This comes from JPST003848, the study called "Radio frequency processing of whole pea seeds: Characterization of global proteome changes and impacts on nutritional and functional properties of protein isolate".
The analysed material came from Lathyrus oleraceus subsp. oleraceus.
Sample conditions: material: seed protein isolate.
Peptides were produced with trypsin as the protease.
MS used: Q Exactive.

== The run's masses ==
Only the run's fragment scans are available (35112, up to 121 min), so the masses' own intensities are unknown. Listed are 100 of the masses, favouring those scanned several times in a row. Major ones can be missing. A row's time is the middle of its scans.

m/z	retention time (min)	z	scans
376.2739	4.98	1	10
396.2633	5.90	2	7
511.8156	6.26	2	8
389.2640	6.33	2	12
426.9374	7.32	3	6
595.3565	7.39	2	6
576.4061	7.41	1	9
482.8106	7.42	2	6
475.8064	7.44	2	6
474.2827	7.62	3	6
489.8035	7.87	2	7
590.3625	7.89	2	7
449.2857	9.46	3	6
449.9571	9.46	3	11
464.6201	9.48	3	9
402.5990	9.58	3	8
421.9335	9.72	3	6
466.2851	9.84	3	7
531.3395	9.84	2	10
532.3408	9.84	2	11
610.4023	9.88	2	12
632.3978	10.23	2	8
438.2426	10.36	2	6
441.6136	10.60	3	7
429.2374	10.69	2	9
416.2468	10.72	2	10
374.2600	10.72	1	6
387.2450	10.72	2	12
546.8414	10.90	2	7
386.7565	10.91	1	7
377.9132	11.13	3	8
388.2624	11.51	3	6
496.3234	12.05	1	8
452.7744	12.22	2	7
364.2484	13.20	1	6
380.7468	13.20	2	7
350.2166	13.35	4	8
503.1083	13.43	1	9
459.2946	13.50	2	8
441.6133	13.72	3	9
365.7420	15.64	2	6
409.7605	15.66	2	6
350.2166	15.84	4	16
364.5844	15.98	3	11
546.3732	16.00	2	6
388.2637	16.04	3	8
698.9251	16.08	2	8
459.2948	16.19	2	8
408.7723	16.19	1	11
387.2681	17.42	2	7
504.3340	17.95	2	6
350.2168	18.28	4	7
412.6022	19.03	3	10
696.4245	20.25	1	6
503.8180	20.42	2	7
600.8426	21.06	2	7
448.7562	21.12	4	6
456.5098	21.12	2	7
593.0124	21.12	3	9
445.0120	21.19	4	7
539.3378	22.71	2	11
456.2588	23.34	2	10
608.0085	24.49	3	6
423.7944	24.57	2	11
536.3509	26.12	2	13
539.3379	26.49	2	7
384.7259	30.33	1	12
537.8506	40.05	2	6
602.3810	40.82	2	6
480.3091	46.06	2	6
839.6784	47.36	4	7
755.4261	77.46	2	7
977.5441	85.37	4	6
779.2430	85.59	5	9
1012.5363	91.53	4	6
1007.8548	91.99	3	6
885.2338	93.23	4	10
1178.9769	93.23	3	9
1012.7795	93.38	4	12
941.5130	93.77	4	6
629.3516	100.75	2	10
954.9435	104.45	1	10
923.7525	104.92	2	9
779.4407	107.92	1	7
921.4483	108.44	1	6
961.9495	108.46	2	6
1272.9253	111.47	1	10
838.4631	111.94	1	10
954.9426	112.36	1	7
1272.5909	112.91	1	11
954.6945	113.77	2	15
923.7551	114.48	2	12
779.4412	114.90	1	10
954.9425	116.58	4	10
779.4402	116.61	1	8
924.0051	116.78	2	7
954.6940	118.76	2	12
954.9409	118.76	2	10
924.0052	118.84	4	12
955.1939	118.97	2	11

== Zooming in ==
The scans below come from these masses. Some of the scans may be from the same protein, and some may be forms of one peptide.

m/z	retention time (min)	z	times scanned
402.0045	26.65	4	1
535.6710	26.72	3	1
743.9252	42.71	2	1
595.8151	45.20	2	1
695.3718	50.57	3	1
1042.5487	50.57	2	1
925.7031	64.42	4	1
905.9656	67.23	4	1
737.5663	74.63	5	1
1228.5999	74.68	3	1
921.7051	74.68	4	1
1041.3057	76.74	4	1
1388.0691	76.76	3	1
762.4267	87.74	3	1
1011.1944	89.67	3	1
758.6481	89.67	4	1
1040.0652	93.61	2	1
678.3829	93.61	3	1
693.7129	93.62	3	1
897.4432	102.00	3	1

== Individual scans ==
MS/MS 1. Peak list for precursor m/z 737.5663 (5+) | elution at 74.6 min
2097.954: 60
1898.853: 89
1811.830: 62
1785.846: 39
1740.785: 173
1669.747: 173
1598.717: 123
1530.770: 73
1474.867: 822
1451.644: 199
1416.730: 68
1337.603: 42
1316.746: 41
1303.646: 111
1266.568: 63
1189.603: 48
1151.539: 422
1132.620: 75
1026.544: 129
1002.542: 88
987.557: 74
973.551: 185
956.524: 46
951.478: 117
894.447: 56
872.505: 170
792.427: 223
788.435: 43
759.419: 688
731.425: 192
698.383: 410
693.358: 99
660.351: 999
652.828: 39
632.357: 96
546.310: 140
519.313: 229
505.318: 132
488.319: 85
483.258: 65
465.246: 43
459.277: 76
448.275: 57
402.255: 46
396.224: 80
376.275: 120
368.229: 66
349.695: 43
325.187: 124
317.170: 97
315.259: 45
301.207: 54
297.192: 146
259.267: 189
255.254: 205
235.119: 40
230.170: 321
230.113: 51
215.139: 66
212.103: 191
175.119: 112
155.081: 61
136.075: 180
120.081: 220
Explained peaks: y(1) (376.275) | y(2) (505.318) | y(6) (1002.542) | y(7) (1151.539) | y(8) (1266.568) | y(9) (1337.603) | y(10) (1451.644) | y(11) (1598.717) | y(12) (1669.747) | y(13) (1740.785) | y(14) (1811.830) | y(15) (1898.853) | y(17) (2097.954) | b(1) (301.207) | b(2) (402.255) | b(3) (459.277) | b(4) (546.310) | b(5) (660.351) | b(6) (759.419) | b(7) (872.505) | b(8) (973.551) | b(8)-NH3 (956.524) | a(5) (632.357) | a(6) (731.425) | internal PG (155.081) | internal PGG (212.103) | internal IT (215.139) | internal SAA (230.113) | internal PGGL (325.187) | internal PGGLA (396.224) | internal PGGLAS (483.258) | imm. F (120.081) | cleaved tag (230.170)
Plausible peptides:
  [+229.1629]-ATGSNVITPGGLASMAQSAAAFNADC[+45.9877]PREDEK[+229.1629] 90%

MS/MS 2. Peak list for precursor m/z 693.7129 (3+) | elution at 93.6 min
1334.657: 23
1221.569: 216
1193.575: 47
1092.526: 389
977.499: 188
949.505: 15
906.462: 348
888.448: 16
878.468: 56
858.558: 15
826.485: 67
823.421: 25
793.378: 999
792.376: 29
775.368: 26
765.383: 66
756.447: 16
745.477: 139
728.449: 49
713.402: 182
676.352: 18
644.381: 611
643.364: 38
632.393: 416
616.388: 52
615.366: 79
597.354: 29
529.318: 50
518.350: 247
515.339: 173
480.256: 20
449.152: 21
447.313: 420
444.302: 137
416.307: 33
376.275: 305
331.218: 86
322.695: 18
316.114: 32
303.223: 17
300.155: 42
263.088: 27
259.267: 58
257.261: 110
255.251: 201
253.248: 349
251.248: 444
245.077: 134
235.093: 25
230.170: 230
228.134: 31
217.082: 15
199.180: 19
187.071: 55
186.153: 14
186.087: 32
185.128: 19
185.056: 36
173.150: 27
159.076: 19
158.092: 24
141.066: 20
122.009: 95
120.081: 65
Explained peaks: y(1) (376.275) | y(2) (447.313) | y(3) (518.350) | y(4) (632.393) | y(5) (745.477) | y(6) (858.558) | b(1) (331.218) | b(2) (444.302) | b(3) (515.339) | b(4) (644.381) | b(5) (793.378) | b(6) (906.462) | b(7) (977.499) | b(8) (1092.526) | b(9) (1221.569) | b(10) (1334.657) | y(4)-NH3 (615.366) | y(5)-NH3 (728.449) | b(5)-H2O (775.368) | b(6)-H2O (888.448) | a(1) (303.223) | a(2) (416.307) | a(4) (616.388) | a(5) (765.383) | a(6) (878.468) | a(7) (949.505) | a(9) (1193.575) | internal NA-CO (158.092) | internal AD-CO (159.076) | internal IA (185.128) | internal NA (186.087) | internal AD (187.071) | internal DE-CO (217.082) | internal IN (228.134) | internal C[+45.9877]L-CO (235.093) | internal DE (245.077) | internal C[+45.9877]L (263.088) | internal LAD (300.155) | internal ADE (316.114) | internal C[+45.9877]LAD (449.152) | cleaved tag (230.170)
Plausible peptides:
  [+229.1629]-TIAEC[+45.9877]LADELINAAK[+229.1629] 90%

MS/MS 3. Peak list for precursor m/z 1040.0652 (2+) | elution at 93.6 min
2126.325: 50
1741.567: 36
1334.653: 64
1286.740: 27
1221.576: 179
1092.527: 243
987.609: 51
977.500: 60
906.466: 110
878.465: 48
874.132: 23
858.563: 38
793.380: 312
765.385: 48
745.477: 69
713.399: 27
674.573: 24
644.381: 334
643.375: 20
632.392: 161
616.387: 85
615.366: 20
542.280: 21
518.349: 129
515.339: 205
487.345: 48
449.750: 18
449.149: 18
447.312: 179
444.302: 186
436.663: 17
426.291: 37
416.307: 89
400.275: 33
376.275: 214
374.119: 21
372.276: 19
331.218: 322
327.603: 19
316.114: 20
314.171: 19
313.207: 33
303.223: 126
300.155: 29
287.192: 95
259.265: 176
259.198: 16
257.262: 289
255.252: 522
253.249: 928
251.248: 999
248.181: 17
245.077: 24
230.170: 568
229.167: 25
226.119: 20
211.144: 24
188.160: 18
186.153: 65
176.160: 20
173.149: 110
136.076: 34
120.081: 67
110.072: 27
The same neutral mass as scan 2, in a different charge state and at about the same time. Shared peaks include scan 2's b(9), b(10), y(1), y(2), y(3), y(4), y(5) and y(6).
Explained peaks: y(1) (376.275) | y(2) (447.312) | y(3) (518.349) | y(4) (632.392) | y(5) (745.477) | y(6) (858.563) | y(7) (987.609) | b(1) (331.218) | b(2) (444.302) | b(3) (515.339) | b(4) (644.381) | b(5) (793.380) | b(6) (906.466) | b(7) (977.500) | b(8) (1092.527) | b(9) (1221.576) | b(10) (1334.653) | y(4)-NH3 (615.366) | b(2)-H2O (426.291) | a(1) (303.223) | a(2) (416.307) | a(3) (487.345) | a(4) (616.387) | a(5) (765.385) | a(6) (878.465) | internal DE (245.077) | internal LAD (300.155) | internal IAE (314.171) | internal ADE (316.114) | internal C[+45.9877]LAD (449.149) | cleaved tag (230.170)
Plausible peptides:
  [+229.1629]-TIAEC[+45.9877]LADELINAAK[+229.1629] 90%

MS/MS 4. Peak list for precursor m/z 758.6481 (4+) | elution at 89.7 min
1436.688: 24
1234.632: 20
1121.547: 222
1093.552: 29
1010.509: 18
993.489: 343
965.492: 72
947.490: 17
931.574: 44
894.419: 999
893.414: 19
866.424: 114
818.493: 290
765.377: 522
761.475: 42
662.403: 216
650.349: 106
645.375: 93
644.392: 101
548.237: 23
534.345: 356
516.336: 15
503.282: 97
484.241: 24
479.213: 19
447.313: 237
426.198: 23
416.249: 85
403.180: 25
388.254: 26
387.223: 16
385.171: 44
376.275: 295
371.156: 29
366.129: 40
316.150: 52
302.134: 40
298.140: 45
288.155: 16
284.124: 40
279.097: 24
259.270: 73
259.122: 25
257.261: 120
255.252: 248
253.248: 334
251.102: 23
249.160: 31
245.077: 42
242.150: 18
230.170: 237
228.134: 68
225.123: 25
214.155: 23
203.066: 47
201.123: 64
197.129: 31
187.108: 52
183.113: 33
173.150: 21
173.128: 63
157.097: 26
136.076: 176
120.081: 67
Explained peaks: y(1) (376.275) | y(2) (447.313) | y(3) (534.345) | y(4) (662.403) | y(5) (761.475) | y(6) (818.493) | y(7) (931.574) | b(1) (416.249) | b(2) (503.282) | b(3) (650.349) | b(4) (765.377) | b(5) (894.419) | b(6) (993.489) | b(7) (1121.547) | b(8) (1234.632) | b(10) (1436.688) | y(3)-H2O (516.336) | y(4)-H2O (644.392) | y(4)-NH3 (645.375) | a(1) (388.254) | a(5) (866.424) | a(6) (965.492) | a(7) (1093.552) | internal GV (157.097) | internal LS-CO (173.128) | internal LS-H2O (183.113) | internal VS (187.108) | internal LS (201.123) | internal SD (203.066) | internal QL-CO (214.155) | internal VQ (228.134) | internal QL (242.150) | internal DE (245.077) | internal DY-CO (251.102) | internal DY (279.097) | internal SDV-H2O (284.124) | internal SLS (288.155) | internal LSD-H2O (298.140) | internal SDV (302.134) | internal LSD (316.150) | internal SDY (366.129) | internal VSLS (387.223) | internal SLSD (403.180) | internal LSDY (479.213) | imm. F (120.081) | imm. Y (136.076) | cleaved tag (230.170)
Plausible peptides:
  [TMT6plex]-WSFDEVQLSDVSLSDYIGVQSAK[TMT6plex] 99%

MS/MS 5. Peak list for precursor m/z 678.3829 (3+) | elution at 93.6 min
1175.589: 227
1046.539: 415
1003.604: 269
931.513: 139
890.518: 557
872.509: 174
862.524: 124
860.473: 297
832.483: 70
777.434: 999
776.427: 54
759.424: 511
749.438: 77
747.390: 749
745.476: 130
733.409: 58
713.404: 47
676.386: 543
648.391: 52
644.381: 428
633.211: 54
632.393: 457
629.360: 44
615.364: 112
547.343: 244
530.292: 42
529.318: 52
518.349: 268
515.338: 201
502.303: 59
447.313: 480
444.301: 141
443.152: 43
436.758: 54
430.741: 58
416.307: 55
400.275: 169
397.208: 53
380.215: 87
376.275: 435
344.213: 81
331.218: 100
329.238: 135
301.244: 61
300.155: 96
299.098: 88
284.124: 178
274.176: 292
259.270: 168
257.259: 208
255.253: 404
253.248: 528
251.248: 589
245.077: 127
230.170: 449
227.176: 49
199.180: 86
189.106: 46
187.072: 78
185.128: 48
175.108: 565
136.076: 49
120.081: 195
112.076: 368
Against scan 3, this peptide measures about 45.99 Da lighter. The peaks in common include scan 3's b(2), b(3), b(4), y(1), y(2), y(3), y(4) and y(5). Moved by the same mass: scan 3's b(5) to 747.390, b(6) to 860.473, b(7) to 931.513, b(8) to 1046.539, b(9) to 1175.589.
Explained peaks: y(1) (376.275) | y(2) (447.313) | y(3) (518.349) | y(4) (632.393) | y(5) (745.476) | b(1) (331.218) | b(2) (444.301) | b(3) (515.338) | b(4) (644.381) | b(5) (747.390) | b(6) (860.473) | b(7) (931.513) | b(8) (1046.539) | b(9) (1175.589) | y(4)-NH3 (615.364) | a(2) (416.307) | a(6) (832.483) | internal LAD (300.155) | cleaved tag (230.170)
Plausible peptides:
  [+229.1629]-TIAECLADELINAAK[+229.1629] 90%

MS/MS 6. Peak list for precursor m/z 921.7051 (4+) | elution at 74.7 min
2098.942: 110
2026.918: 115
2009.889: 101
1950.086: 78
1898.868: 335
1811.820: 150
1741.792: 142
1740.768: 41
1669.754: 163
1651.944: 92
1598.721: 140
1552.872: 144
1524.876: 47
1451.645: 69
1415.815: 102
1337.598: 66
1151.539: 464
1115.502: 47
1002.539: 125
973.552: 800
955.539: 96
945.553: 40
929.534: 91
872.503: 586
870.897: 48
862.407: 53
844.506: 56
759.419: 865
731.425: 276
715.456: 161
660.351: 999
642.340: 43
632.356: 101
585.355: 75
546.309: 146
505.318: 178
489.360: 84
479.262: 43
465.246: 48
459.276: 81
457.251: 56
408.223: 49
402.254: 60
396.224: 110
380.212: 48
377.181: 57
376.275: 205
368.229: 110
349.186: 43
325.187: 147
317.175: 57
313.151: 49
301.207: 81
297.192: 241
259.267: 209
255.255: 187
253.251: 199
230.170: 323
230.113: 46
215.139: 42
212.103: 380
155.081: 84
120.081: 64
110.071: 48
Same neutral mass as scan 1, at another charge and at about the same time. Shared peaks include scan 1's y(6), y(7), y(9), y(10), y(11), y(12), y(14) and y(15).
Explained peaks: y(1) (376.275) | y(2) (505.318) | y(6) (1002.539) | y(7) (1151.539) | y(9) (1337.598) | y(10) (1451.645) | y(11) (1598.721) | y(12) (1669.754) | y(13)^2+ (870.897) | y(14) (1811.820) | y(15) (1898.868) | y(16) (2026.918) | b(1) (301.207) | b(2) (402.254) | b(3) (459.276) | b(4) (546.309) | b(5) (660.351) | b(6) (759.419) | b(7) (872.503) | b(8) (973.552) | y(16)-NH3 (2009.889) | b(5)-H2O (642.340) | b(8)-H2O (955.539) | a(5) (632.356) | a(6) (731.425) | a(7) (844.506) | a(8) (945.553) | internal PG (155.081) | internal PGG (212.103) | internal IT (215.139) | internal SAA (230.113) | internal TPGG (313.151) | internal PGGL (325.187) | internal PGGLA (396.224) | imm. F (120.081) | cleaved tag (230.170)
Plausible peptides:
  [+229.1629]-ATGSNVITPGGLASMAQSAAAFNADC[+45.9877]PREDEK[+229.1629] 90%

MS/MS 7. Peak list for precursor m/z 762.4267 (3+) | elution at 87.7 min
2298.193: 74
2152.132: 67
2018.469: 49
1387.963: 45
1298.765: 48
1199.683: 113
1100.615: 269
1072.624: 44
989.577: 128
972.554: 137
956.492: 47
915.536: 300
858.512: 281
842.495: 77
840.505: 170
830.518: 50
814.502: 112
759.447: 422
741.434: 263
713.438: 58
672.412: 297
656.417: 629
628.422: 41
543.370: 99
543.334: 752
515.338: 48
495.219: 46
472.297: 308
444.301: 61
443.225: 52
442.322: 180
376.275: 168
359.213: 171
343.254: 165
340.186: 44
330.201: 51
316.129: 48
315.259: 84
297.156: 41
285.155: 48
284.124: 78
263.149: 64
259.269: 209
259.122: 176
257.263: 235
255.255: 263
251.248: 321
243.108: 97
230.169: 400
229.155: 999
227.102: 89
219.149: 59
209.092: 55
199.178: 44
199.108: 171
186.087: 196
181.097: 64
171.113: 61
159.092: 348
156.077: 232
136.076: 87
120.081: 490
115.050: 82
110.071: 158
Explained peaks: y(2) (229.155) | y(3) (330.201) | b(1) (343.254) | b(2) (442.322) | b(3) (543.370) | b(4) (672.412) | b(5) (759.447) | b(6) (858.512) | b(7) (915.536) | b(8) (972.554) | b(9) (1100.615) | b(10) (1199.683) | b(5)-H2O (741.434) | b(6)-H2O (840.505) | a(1) (315.259) | a(6) (830.518) | a(9) (1072.624) | internal GGQ (243.108) | internal GQV (285.155) | imm. F (120.081) | cleaved tag (230.169)
Plausible peptides:
  [TMT6plex]-IVTESVGGQVVGQFVEPTPL 99%

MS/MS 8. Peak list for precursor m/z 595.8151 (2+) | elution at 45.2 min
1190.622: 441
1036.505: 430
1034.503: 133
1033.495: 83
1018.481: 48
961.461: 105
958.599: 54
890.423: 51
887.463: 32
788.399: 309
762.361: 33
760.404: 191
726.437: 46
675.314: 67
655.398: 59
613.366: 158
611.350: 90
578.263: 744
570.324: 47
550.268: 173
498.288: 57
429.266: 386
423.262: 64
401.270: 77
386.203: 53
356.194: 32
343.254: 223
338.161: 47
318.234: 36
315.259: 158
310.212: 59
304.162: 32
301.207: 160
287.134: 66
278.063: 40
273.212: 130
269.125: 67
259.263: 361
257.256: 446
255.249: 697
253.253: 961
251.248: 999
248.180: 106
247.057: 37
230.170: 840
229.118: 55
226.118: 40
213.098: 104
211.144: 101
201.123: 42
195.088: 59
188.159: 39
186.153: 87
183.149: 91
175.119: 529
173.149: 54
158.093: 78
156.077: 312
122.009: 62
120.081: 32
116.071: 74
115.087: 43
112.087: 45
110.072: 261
Explained peaks: y(1) (175.119) | y(2) (304.162) | y(5) (613.366) | y(6) (762.361) | y(7) (890.423) | b(1) (301.207) | b(2) (429.266) | b(3) (578.263) | b(4) (675.314) | b(5) (788.399) | b(6) (887.463) | y(1)-NH3 (158.093) | y(2)-NH3 (287.134) | y(3)-NH3 (386.203) | a(1) (273.212) | a(2) (401.270) | a(3) (550.268) | a(5) (760.404) | precursor (1190.622) | internal PIV (310.212) | imm. R-NH3 (112.087) | cleaved tag (230.170)
Plausible peptides:
  [+229.1629]-AQC[+45.9877]PIVER 90%

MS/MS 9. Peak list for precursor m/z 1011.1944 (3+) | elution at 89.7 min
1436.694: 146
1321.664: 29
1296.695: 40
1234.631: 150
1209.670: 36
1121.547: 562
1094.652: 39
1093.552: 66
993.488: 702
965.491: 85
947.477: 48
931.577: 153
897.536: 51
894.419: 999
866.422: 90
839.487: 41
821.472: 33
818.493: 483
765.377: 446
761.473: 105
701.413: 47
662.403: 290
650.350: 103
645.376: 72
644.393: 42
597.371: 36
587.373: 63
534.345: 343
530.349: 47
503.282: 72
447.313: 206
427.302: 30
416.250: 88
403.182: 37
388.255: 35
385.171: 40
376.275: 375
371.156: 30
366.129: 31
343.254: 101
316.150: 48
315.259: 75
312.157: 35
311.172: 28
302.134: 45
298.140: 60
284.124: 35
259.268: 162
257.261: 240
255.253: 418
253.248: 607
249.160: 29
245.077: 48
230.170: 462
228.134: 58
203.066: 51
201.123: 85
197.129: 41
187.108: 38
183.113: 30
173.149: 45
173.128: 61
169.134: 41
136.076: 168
The same neutral mass as scan 4, in a different charge state and at about the same time. Shared peaks include that scan's b(10), y(1), y(2), y(3), y(4), y(5), y(6) and y(7).
Explained peaks: y(1) (376.275) | y(2) (447.313) | y(3) (534.345) | y(4) (662.403) | y(5) (761.473) | y(6) (818.493) | y(7) (931.577) | y(9) (1209.670) | y(10) (1296.695) | b(1) (416.250) | b(2) (503.282) | b(3) (650.350) | b(4) (765.377) | b(5) (894.419) | b(6) (993.488) | b(7) (1121.547) | b(8) (1234.631) | b(9) (1321.664) | b(10) (1436.694) | y(4)-H2O (644.393) | y(4)-NH3 (645.376) | a(1) (388.255) | a(5) (866.422) | a(6) (965.491) | a(7) (1093.552) | internal LS-CO (173.128) | internal LS-H2O (183.113) | internal VS (187.108) | internal LS (201.123) | internal SD (203.066) | internal VQ (228.134) | internal DE (245.077) | internal SDV-H2O (284.124) | internal LSD-H2O (298.140) | internal SDV (302.134) | internal LSD (316.150) | internal SDY (366.129) | internal SLSD (403.182) | imm. Y (136.076) | cleaved tag (230.170)
Plausible peptides:
  [TMT6plex]-WSFDEVQLSDVSLSDYIGVQSAK[TMT6plex] 99%

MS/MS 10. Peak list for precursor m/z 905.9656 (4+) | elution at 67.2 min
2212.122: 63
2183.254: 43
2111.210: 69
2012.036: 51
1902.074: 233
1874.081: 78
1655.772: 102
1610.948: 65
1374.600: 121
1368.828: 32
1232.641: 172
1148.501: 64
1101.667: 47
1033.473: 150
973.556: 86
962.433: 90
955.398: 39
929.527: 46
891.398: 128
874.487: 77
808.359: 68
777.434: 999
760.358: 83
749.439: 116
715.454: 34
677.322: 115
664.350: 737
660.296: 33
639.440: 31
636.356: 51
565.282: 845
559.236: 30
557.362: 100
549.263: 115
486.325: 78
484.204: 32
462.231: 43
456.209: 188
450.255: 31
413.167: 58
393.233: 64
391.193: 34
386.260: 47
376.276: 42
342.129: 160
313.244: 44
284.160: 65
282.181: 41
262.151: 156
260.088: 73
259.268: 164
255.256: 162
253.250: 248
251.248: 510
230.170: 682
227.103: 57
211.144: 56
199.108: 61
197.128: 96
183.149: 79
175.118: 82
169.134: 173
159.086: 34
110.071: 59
Explained peaks: y(1) (175.118) | y(2) (262.151) | y(3) (391.193) | y(4) (462.231) | y(5) (549.263) | y(6) (677.322) | y(7) (808.359) | y(8) (955.398) | b(1) (393.233) | b(2) (450.255) | b(3) (565.282) | b(4) (664.350) | b(5) (777.434) | b(6) (874.487) | b(7) (973.556) | b(10) (1232.641) | b(14) (1902.074) | b(17) (2183.254) | y(6)-NH3 (660.296) | y(8)-CH4SO (891.398) | y(9)-CH4SO (962.433) | y(10)-CH4SO (1033.473) | y(11)-CH4SO (1148.501) | y(13)-CH4SO (1374.600) | y(16)-CH4SO (1655.772) | y(19)-CH4SO (2212.122) | a(4) (636.356) | a(5) (749.439) | a(14) (1874.081) | internal PV-CO (169.134) | internal LP-CO (183.149) | internal PV (197.128) | internal PE-CO (199.108) | internal LP (211.144) | internal PE (227.103) | internal SGD (260.088) | internal PIA (282.181) | internal PVS (284.160) | internal PED (342.129) | internal APED (413.167) | internal PVSGD (456.209) | internal PEDAA (484.204) | internal QK[TMT6plex] (486.325) | internal AQK[TMT6plex] (557.362) | internal K[TMT6plex]PIA (639.440) | cleaved tag (230.170)
Plausible peptides:
  [TMT6plex]-YGDVLPVSGDLAQK[TMT6plex]PIAPEDAAM[Oxidation]MQSAESR 95%

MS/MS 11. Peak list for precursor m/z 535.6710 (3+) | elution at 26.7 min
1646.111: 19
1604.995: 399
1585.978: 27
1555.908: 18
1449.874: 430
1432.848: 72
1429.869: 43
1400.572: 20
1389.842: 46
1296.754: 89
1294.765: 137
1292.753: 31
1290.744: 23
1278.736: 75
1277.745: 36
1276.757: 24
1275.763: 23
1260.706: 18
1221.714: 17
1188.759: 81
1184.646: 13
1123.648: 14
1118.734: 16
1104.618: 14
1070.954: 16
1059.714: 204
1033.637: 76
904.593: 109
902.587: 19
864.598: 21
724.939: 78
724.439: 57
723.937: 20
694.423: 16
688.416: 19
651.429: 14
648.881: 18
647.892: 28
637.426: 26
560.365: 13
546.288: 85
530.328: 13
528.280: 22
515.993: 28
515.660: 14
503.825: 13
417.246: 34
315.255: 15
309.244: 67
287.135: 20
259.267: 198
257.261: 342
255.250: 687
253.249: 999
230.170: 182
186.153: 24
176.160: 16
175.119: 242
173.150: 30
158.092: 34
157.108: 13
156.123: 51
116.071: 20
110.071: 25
Explained peaks: y(1) (175.119) | y(3) (417.246) | y(4) (546.288) | b(3) (1059.714) | b(4) (1188.759) | b(5)^2+ (651.429) | y(1)-H2O (157.108) | y(1)-NH3 (158.092) | y(2)-NH3 (287.135) | y(4)-H2O (528.280) | precursor (1604.995) | cleaved tag (230.170)
Plausible peptides:
  [TMT6plex]-K[TMT6plex]K[TMT6plex]DEIER 90%

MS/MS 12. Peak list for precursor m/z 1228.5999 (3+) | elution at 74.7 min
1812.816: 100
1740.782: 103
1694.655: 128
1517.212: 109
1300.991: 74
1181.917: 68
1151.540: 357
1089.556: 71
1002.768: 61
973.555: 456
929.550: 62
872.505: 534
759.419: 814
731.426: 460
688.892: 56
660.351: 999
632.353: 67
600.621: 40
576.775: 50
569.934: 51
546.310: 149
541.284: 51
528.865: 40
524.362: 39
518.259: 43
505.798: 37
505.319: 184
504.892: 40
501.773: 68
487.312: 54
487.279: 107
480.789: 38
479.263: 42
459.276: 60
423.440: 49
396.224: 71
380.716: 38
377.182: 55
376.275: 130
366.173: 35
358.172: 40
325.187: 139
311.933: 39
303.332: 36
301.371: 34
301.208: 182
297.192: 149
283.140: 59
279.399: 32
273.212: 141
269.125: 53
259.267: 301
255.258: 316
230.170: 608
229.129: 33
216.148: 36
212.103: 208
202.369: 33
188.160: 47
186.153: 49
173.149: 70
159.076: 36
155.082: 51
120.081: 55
The same neutral mass as scan 6, at another charge and at about the same time. Recurring here: scan 6's b(4), b(5), b(6), b(7), b(8), y(1), y(2) and y(7).
Explained peaks: y(1) (376.275) | y(2) (505.319) | y(6)^2+ (501.773) | y(7) (1151.540) | y(13) (1740.782) | b(1) (301.208) | b(3) (459.276) | b(4) (546.310) | b(5) (660.351) | b(6) (759.419) | b(7) (872.505) | b(8) (973.555) | y(2)-H2O (487.312) | a(1) (273.212) | a(5) (632.353) | a(6) (731.426) | internal PG (155.082) | internal TG (159.076) | internal PGG (212.103) | internal PGGL (325.187) | internal GSNV (358.172) | internal PGGLA (396.224) | imm. F (120.081) | cleaved tag (230.170)
Plausible peptides:
  [+229.1629]-ATGSNVITPGGLASMAQSAAAFNADC[+45.9877]PREDEK[+229.1629] 90%

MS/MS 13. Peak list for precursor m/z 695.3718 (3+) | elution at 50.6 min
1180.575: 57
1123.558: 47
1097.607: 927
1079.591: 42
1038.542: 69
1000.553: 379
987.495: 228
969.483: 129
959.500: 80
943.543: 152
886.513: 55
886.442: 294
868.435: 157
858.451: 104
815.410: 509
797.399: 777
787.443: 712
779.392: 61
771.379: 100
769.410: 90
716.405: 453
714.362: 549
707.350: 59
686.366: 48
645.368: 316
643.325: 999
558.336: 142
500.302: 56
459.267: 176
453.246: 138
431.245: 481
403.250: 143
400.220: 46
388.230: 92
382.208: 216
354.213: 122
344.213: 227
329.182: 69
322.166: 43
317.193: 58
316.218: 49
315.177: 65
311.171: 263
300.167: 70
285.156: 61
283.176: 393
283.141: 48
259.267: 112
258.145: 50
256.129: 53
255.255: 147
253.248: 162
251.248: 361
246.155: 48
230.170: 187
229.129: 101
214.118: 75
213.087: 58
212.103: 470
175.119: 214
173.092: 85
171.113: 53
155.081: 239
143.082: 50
Explained peaks: y(1) (175.119) | y(2) (246.155) | y(3) (317.193) | y(4) (388.230) | y(5) (459.267) | y(6) (558.336) | y(7) (645.368) | y(8) (716.405) | y(9) (787.443) | y(10) (886.513) | y(12) (1000.553) | y(13) (1097.607) | b(1) (344.213) | b(2) (431.245) | b(4) (643.325) | b(5) (714.362) | b(6) (815.410) | b(7) (886.442) | b(8) (987.495) | y(2)-NH3 (229.129) | y(3)-NH3 (300.167) | y(13)-H2O (1079.591) | b(6)-H2O (797.399) | b(7)-H2O (868.435) | b(8)-H2O (969.483) | b(10)-H2O (1123.558) | b(11)-H2O (1180.575) | a(1) (316.218) | a(2) (403.250) | a(3) (500.302) | a(5) (686.366) | a(7) (858.451) | a(8) (959.500) | internal AA (143.082) | internal PG (155.081) | internal VA (171.113) | internal AT (173.092) | internal PGG (212.103) | internal PD (213.087) | internal GGV (214.118) | internal TPG (256.129) | internal ASV (258.145) | internal GGVA (285.156) | internal PGGV (311.171) | internal VAAS (329.182) | internal PGGVA (382.208) | internal PGGVAA (453.246) | cleaved tag (230.170)
Plausible peptides:
  [TMT6plex]-NSPDATATPGGVAASVAAAAR 99%

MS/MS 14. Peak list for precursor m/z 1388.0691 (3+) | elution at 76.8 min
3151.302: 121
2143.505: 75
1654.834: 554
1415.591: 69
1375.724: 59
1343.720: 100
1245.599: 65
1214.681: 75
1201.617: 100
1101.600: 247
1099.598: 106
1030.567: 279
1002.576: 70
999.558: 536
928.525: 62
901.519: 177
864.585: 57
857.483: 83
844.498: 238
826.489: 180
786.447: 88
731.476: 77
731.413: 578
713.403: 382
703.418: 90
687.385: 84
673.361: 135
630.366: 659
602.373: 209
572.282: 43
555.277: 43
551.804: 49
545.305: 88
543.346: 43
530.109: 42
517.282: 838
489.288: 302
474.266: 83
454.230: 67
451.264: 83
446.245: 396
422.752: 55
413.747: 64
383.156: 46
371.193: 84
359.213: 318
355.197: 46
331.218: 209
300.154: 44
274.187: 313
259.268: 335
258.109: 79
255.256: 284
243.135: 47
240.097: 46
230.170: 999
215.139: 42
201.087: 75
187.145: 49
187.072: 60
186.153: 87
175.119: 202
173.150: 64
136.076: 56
Explained peaks: y(1) (175.119) | y(2) (274.187) | y(4) (474.266) | y(5) (545.305) | y(6) (673.361) | y(7) (786.447) | y(8) (857.483) | y(9) (928.525) | y(10) (999.558) | y(12) (1201.617) | y(16) (1654.834) | b(1) (359.213) | b(2) (446.245) | b(3) (517.282) | b(4) (630.366) | b(5) (731.413) | b(6) (844.498) | b(7) (901.519) | b(8) (1030.567) | b(9) (1101.600) | b(10) (1214.681) | b(11) (1343.720) | b(5)-H2O (713.403) | b(6)-H2O (826.489) | a(1) (331.218) | a(3) (489.288) | a(4) (602.373) | a(5) (703.418) | internal GE (187.072) | internal LT-CO (187.145) | internal EA (201.087) | internal LT (215.139) | internal EQ-H2O (240.097) | internal LE (243.135) | internal EQ (258.109) | internal IGE (300.154) | internal IGEA (371.193) | internal PVEQ (454.230) | internal GQK[TMT6plex] (543.346) | imm. Y (136.076) | cleaved tag (230.170)
Plausible peptides:
  [TMT6plex]-ESALTIGEALEATSYTVGQK[TMT6plex]PVEQSDAAAIQAAEVR 99%

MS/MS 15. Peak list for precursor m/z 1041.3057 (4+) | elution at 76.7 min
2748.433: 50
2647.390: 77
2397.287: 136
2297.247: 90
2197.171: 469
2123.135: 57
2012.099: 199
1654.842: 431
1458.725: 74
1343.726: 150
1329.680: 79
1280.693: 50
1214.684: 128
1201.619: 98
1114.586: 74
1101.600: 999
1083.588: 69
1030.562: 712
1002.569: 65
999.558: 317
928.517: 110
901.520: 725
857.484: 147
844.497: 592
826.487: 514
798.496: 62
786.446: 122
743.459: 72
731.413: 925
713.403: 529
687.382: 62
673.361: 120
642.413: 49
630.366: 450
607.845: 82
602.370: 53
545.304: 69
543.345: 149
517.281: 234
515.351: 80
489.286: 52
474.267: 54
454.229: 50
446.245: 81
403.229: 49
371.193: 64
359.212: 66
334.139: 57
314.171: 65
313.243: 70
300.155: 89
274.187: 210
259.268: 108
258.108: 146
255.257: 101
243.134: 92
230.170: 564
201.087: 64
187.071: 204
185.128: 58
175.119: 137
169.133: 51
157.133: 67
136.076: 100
The same neutral mass as scan 14, in a different charge state and at about the same time. Shared peaks include scan 14's y(5), y(6), y(7), y(8), y(9), y(10), y(12) and y(16).
Explained peaks: y(1) (175.119) | y(2) (274.187) | y(3) (403.229) | y(4) (474.267) | y(5) (545.304) | y(6) (673.361) | y(7) (786.446) | y(8) (857.484) | y(9) (928.517) | y(10) (999.558) | y(11) (1114.586) | y(12) (1201.619) | y(13) (1329.680) | y(14) (1458.725) | y(16) (1654.842) | y(17) (2012.099) | y(19) (2197.171) | y(21) (2397.287) | y(22)^2+ (1280.693) | y(23) (2647.390) | y(24) (2748.433) | b(1) (359.212) | b(2) (446.245) | b(3) (517.281) | b(4) (630.366) | b(5) (731.413) | b(6) (844.497) | b(7) (901.520) | b(8) (1030.562) | b(9) (1101.600) | b(10) (1214.684) | b(11) (1343.726) | y(18)-NH3 (2123.135) | b(5)-H2O (713.403) | b(6)-H2O (826.487) | b(9)-H2O (1083.588) | a(3) (489.286) | a(4) (602.370) | a(8) (1002.569) | internal AL-CO (157.133) | internal AL (185.128) | internal GE (187.071) | internal EA (201.087) | internal LE (243.134) | internal EQ (258.108) | internal IGE (300.155) | internal EAL (314.171) | internal IGEA (371.193) | internal PVEQ (454.229) | internal GQK[TMT6plex] (543.345) | internal VGQK[TMT6plex] (642.413) | imm. Y (136.076) | cleaved tag (230.170)
Plausible peptides:
  [TMT6plex]-ESALTIGEALEATSYTVGQK[TMT6plex]PVEQSDAAAIQAAEVR 99%

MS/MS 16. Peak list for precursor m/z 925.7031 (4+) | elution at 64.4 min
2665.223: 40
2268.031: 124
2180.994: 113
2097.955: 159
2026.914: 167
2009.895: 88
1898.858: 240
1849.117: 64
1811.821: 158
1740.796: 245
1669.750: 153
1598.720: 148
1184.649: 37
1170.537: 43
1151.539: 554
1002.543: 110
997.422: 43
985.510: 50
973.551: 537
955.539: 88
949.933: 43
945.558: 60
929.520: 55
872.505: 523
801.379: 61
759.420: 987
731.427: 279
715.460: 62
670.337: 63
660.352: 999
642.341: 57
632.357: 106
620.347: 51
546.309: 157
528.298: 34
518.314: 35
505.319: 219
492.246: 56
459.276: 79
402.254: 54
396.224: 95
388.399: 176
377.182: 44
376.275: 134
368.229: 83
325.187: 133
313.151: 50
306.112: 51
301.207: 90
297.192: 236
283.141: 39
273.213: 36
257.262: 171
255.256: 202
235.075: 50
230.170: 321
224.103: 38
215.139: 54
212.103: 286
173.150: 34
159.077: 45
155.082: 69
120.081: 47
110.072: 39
Against scan 1, the neutral mass is about 15.99 Da heavier. The peaks in common include scan 1's y(6), y(7), y(11), y(12), y(13), y(14), y(15) and y(17).
Explained peaks: y(1) (376.275) | y(2) (505.319) | y(3) (620.347) | y(6) (1002.543) | y(7) (1151.539) | y(11) (1598.720) | y(12) (1669.750) | y(13) (1740.796) | y(14) (1811.821) | y(15) (1898.858) | y(15)^2+ (949.933) | y(16) (2026.914) | y(17) (2097.955) | b(1) (301.207) | b(2) (402.254) | b(3) (459.276) | b(4) (546.309) | b(5) (660.352) | b(6) (759.420) | b(7) (872.505) | b(8) (973.551) | b(11) (1184.649) | y(6)-NH3 (985.510) | y(16)-NH3 (2009.895) | y(18)-CH4SO (2180.994) | y(19)-CH4SO (2268.031) | b(4)-H2O (528.298) | b(5)-H2O (642.341) | b(8)-H2O (955.539) | a(1) (273.213) | a(4) (518.314) | a(5) (632.357) | a(6) (731.427) | a(8) (945.558) | internal PG (155.082) | internal TG (159.077) | internal PGG (212.103) | internal IT (215.139) | internal SM[+15.9949] (235.075) | internal ASM[+15.9949] (306.112) | internal TPGG (313.151) | internal PGGL (325.187) | internal PGGLA (396.224) | imm. F (120.081) | cleaved tag (230.170)
Plausible peptides:
  [+229.1629]-ATGSNVITPGGLASM[+15.9949]AQSAAAFNADC[+45.9877]PREDEK[+229.1629] 90%

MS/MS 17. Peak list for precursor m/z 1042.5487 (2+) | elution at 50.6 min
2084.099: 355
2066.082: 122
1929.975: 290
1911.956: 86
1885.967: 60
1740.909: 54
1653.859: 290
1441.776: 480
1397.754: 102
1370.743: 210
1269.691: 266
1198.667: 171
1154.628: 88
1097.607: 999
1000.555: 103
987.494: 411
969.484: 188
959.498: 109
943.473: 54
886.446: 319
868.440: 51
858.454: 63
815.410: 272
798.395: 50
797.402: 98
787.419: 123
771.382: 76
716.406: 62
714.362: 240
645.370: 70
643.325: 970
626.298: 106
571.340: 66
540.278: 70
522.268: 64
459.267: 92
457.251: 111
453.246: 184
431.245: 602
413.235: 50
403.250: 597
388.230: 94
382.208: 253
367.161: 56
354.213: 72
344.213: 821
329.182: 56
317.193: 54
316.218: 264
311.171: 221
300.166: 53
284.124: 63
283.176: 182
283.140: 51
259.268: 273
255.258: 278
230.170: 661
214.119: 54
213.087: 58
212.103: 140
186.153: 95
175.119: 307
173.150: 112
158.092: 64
Same neutral mass as scan 13, at another charge and at about the same time. The peaks in common include that scan's y(1), y(3), y(4), y(5), y(7), y(8), y(12) and y(13).
Explained peaks: y(1) (175.119) | y(3) (317.193) | y(4) (388.230) | y(5) (459.267) | y(7) (645.370) | y(8) (716.406) | y(12) (1000.555) | y(13) (1097.607) | y(15) (1269.691) | y(16) (1370.743) | y(17) (1441.776) | y(19) (1653.859) | b(1) (344.213) | b(2) (431.245) | b(4) (643.325) | b(5) (714.362) | b(6) (815.410) | b(7) (886.446) | b(8) (987.494) | y(1)-NH3 (158.092) | y(3)-NH3 (300.166) | b(2)-H2O (413.235) | b(4)-NH3 (626.298) | b(6)-H2O (797.402) | b(7)-H2O (868.440) | b(8)-H2O (969.484) | a(1) (316.218) | a(2) (403.250) | a(6) (787.419) | a(7) (858.454) | a(8) (959.498) | precursor (2084.099) | internal PGG (212.103) | internal PD (213.087) | internal GGV (214.119) | internal PDA (284.124) | internal PGGV (311.171) | internal VAAS (329.182) | internal PGGVA (382.208) | internal PGGVAA (453.246) | cleaved tag (230.170)
Plausible peptides:
  [TMT6plex]-NSPDATATPGGVAASVAAAAR 99%

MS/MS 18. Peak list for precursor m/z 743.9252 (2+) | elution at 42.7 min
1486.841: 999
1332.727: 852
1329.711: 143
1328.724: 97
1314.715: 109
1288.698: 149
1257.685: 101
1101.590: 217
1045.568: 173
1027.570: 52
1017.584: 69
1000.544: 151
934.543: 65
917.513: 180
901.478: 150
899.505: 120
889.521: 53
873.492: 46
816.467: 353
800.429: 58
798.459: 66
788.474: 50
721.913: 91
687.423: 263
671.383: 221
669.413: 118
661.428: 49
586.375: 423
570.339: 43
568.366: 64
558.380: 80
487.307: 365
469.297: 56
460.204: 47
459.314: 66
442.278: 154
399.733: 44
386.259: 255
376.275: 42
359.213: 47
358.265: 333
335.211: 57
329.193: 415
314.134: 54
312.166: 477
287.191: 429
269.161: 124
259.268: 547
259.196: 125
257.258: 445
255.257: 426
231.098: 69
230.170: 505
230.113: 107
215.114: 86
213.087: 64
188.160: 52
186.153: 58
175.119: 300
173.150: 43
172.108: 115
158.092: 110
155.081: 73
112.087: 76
Explained peaks: y(1) (175.119) | y(3) (329.193) | y(4) (442.278) | y(5) (570.339) | y(6) (671.383) | y(7) (800.429) | y(8) (901.478) | y(9) (1000.544) | y(10) (1101.590) | b(1) (287.191) | b(2) (386.259) | b(3) (487.307) | b(4) (586.375) | b(5) (687.423) | b(6) (816.467) | b(7) (917.513) | b(8) (1045.568) | y(1)-NH3 (158.092) | y(2)-NH3 (215.114) | y(3)-NH3 (312.166) | b(3)-H2O (469.297) | b(4)-H2O (568.366) | b(5)-H2O (669.413) | b(6)-H2O (798.459) | b(7)-H2O (899.505) | b(8)-H2O (1027.570) | a(1) (259.196) | a(2) (358.265) | a(3) (459.314) | a(4) (558.380) | a(6) (788.474) | a(7) (889.521) | a(8) (1017.584) | precursor (1486.841) | internal PG (155.081) | internal TE-H2O (213.087) | internal TQ (230.113) | internal TE (231.098) | internal TETQ (460.204) | imm. R-NH3 (112.087) | cleaved tag (230.170)
Plausible peptides:
  [TMT6plex]-GVTVTETQLPGR 99%

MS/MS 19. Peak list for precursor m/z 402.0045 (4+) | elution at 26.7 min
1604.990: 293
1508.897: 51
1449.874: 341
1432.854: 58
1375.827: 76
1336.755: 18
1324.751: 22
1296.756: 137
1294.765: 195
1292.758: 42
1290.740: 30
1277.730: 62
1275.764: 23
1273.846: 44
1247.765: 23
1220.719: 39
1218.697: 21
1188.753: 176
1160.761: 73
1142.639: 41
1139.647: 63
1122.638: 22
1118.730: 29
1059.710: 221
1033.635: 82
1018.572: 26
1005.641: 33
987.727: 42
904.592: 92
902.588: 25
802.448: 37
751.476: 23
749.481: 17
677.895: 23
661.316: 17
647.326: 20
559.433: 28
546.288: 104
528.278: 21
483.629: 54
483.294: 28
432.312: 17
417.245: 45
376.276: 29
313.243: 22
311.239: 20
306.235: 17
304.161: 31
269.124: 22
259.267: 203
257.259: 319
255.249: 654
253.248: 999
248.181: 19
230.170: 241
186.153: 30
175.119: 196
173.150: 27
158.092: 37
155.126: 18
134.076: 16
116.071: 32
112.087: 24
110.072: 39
Same neutral mass as scan 11, in a different charge state and at about the same time. Shared peaks include scan 11's b(3), b(4), y(1), y(3) and y(4).
Explained peaks: y(1) (175.119) | y(2) (304.161) | y(3) (417.245) | y(4) (546.288) | y(5) (661.316) | y(6) (1018.572) | b(3) (1059.710) | b(4) (1188.753) | y(1)-NH3 (158.092) | y(4)-H2O (528.278) | a(1) (559.433) | a(4) (1160.761) | precursor (1604.990) | imm. R-NH3 (112.087) | cleaved tag (230.170)
Plausible peptides:
  [TMT6plex]-K[TMT6plex]K[TMT6plex]DEIER 99%

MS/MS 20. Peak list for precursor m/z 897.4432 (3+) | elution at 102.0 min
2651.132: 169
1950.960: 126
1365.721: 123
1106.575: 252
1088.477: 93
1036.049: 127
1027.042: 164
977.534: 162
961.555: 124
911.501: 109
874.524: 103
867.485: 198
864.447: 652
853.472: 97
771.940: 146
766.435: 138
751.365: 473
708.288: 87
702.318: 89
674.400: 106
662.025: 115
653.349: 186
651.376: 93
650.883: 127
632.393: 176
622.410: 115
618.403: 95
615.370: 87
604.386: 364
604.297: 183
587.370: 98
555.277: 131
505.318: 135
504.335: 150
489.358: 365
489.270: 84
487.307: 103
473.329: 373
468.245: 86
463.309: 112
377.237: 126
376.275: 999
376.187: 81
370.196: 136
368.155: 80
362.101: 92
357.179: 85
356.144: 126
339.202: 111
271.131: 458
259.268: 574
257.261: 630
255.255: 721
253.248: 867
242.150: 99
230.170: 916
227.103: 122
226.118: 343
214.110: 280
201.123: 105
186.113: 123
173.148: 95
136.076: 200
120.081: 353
Explained peaks: y(1) (376.275) | y(2) (504.335) | y(3) (632.393) | y(5) (874.524) | y(6) (961.555) | b(3) (604.297) | b(4) (751.365) | b(5) (864.447) | b(6) (977.534) | b(7) (1106.575) | y(2)-NH3 (487.307) | y(3)-NH3 (615.370) | internal MDD (362.101) | imm. F (120.081) | cleaved tag (230.170)
Plausible peptides:
  [+229.1629]-NMEFLIEC[+45.9877]MDDLSLEQQK[+229.1629] 90%

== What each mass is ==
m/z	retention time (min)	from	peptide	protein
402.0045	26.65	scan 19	[TMT6plex]-K[TMT6plex]K[TMT6plex]DEIER	Ribosomal protein S5 (A0A9D4XU33)
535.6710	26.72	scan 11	[TMT6plex]-K[TMT6plex]K[TMT6plex]DEIER	Ribosomal protein S5 (A0A9D4XU33)
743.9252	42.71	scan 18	[TMT6plex]-GVTVTETQLPGR	SMP domain-containing protein (A0A9D4WHP1)
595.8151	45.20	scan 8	[+229.1629]-AQC[+45.9877]PIVER	Ribosomal protein S5 (A0A9D4XU33)
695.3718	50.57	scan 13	[TMT6plex]-NSPDATATPGGVAASVAAAAR	SMP domain-containing protein (A0A9D4WHP1)
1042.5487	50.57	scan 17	[TMT6plex]-NSPDATATPGGVAASVAAAAR	SMP domain-containing protein (A0A9D4WHP1)
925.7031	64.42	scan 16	[+229.1629]-ATGSNVITPGGLASM[+15.9949]AQSAAAFNADC[+45.9877]PREDEK[+229.1629]	SMP domain-containing protein (A0A9D4WHP1)
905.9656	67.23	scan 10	[TMT6plex]-YGDVLPVSGDLAQK[TMT6plex]PIAPEDAAM[Oxidation]MQSAESR	SMP domain-containing protein (A0A9D4WHP1)
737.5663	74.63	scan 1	[+229.1629]-ATGSNVITPGGLASMAQSAAAFNADC[+45.9877]PREDEK[+229.1629]	SMP domain-containing protein (A0A9D4WHP1)
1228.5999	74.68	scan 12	[+229.1629]-ATGSNVITPGGLASMAQSAAAFNADC[+45.9877]PREDEK[+229.1629]	SMP domain-containing protein (A0A9D4WHP1)
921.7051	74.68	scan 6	[+229.1629]-ATGSNVITPGGLASMAQSAAAFNADC[+45.9877]PREDEK[+229.1629]	SMP domain-containing protein (A0A9D4WHP1)
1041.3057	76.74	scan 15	[TMT6plex]-ESALTIGEALEATSYTVGQK[TMT6plex]PVEQSDAAAIQAAEVR	SMP domain-containing protein (A0A9D4WHP1)
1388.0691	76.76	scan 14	[TMT6plex]-ESALTIGEALEATSYTVGQK[TMT6plex]PVEQSDAAAIQAAEVR	SMP domain-containing protein (A0A9D4WHP1)
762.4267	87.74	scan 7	[TMT6plex]-IVTESVGGQVVGQFVEPTPL	SMP domain-containing protein (A0A9D4WHP1)
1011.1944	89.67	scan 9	[TMT6plex]-WSFDEVQLSDVSLSDYIGVQSAK[TMT6plex]	Ribosomal protein S5 (A0A9D4XU33)
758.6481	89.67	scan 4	[TMT6plex]-WSFDEVQLSDVSLSDYIGVQSAK[TMT6plex]	Ribosomal protein S5 (A0A9D4XU33)
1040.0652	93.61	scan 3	[+229.1629]-TIAEC[+45.9877]LADELINAAK[+229.1629]	Ribosomal protein S5 (A0A9D4XU33)
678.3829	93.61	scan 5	[+229.1629]-TIAECLADELINAAK[+229.1629]	Ribosomal protein S5 (A0A9D4XU33)
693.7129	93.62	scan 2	[+229.1629]-TIAEC[+45.9877]LADELINAAK[+229.1629]	Ribosomal protein S5 (A0A9D4XU33)
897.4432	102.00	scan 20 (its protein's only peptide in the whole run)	[+229.1629]-NMEFLIEC[+45.9877]MDDLSLEQQK[+229.1629]	Eukaryotic translation initiation factor 3 subunit H (A0A9D4Y4D3) (rests on one peptide)

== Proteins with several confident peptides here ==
- Scans 1, 6, 7, 10, 12, 13, 14, 15, 16, 17 and 18: 6 peptides of SMP domain-containing protein (KIW84_065611, A0A9D4WHP1). These scans cover residues 17-46, 86-97, 99-118, 128-195 and 230-250 of its 259 residues.
- Scans 2, 3, 4, 5, 8, 9, 11 and 19: 4 peptides of Ribosomal protein S5 (KIW84_031092, A0A9D4XU33). These scans cover residues 27-49, 69-76, 173-187 and 197-203 of its 209 residues.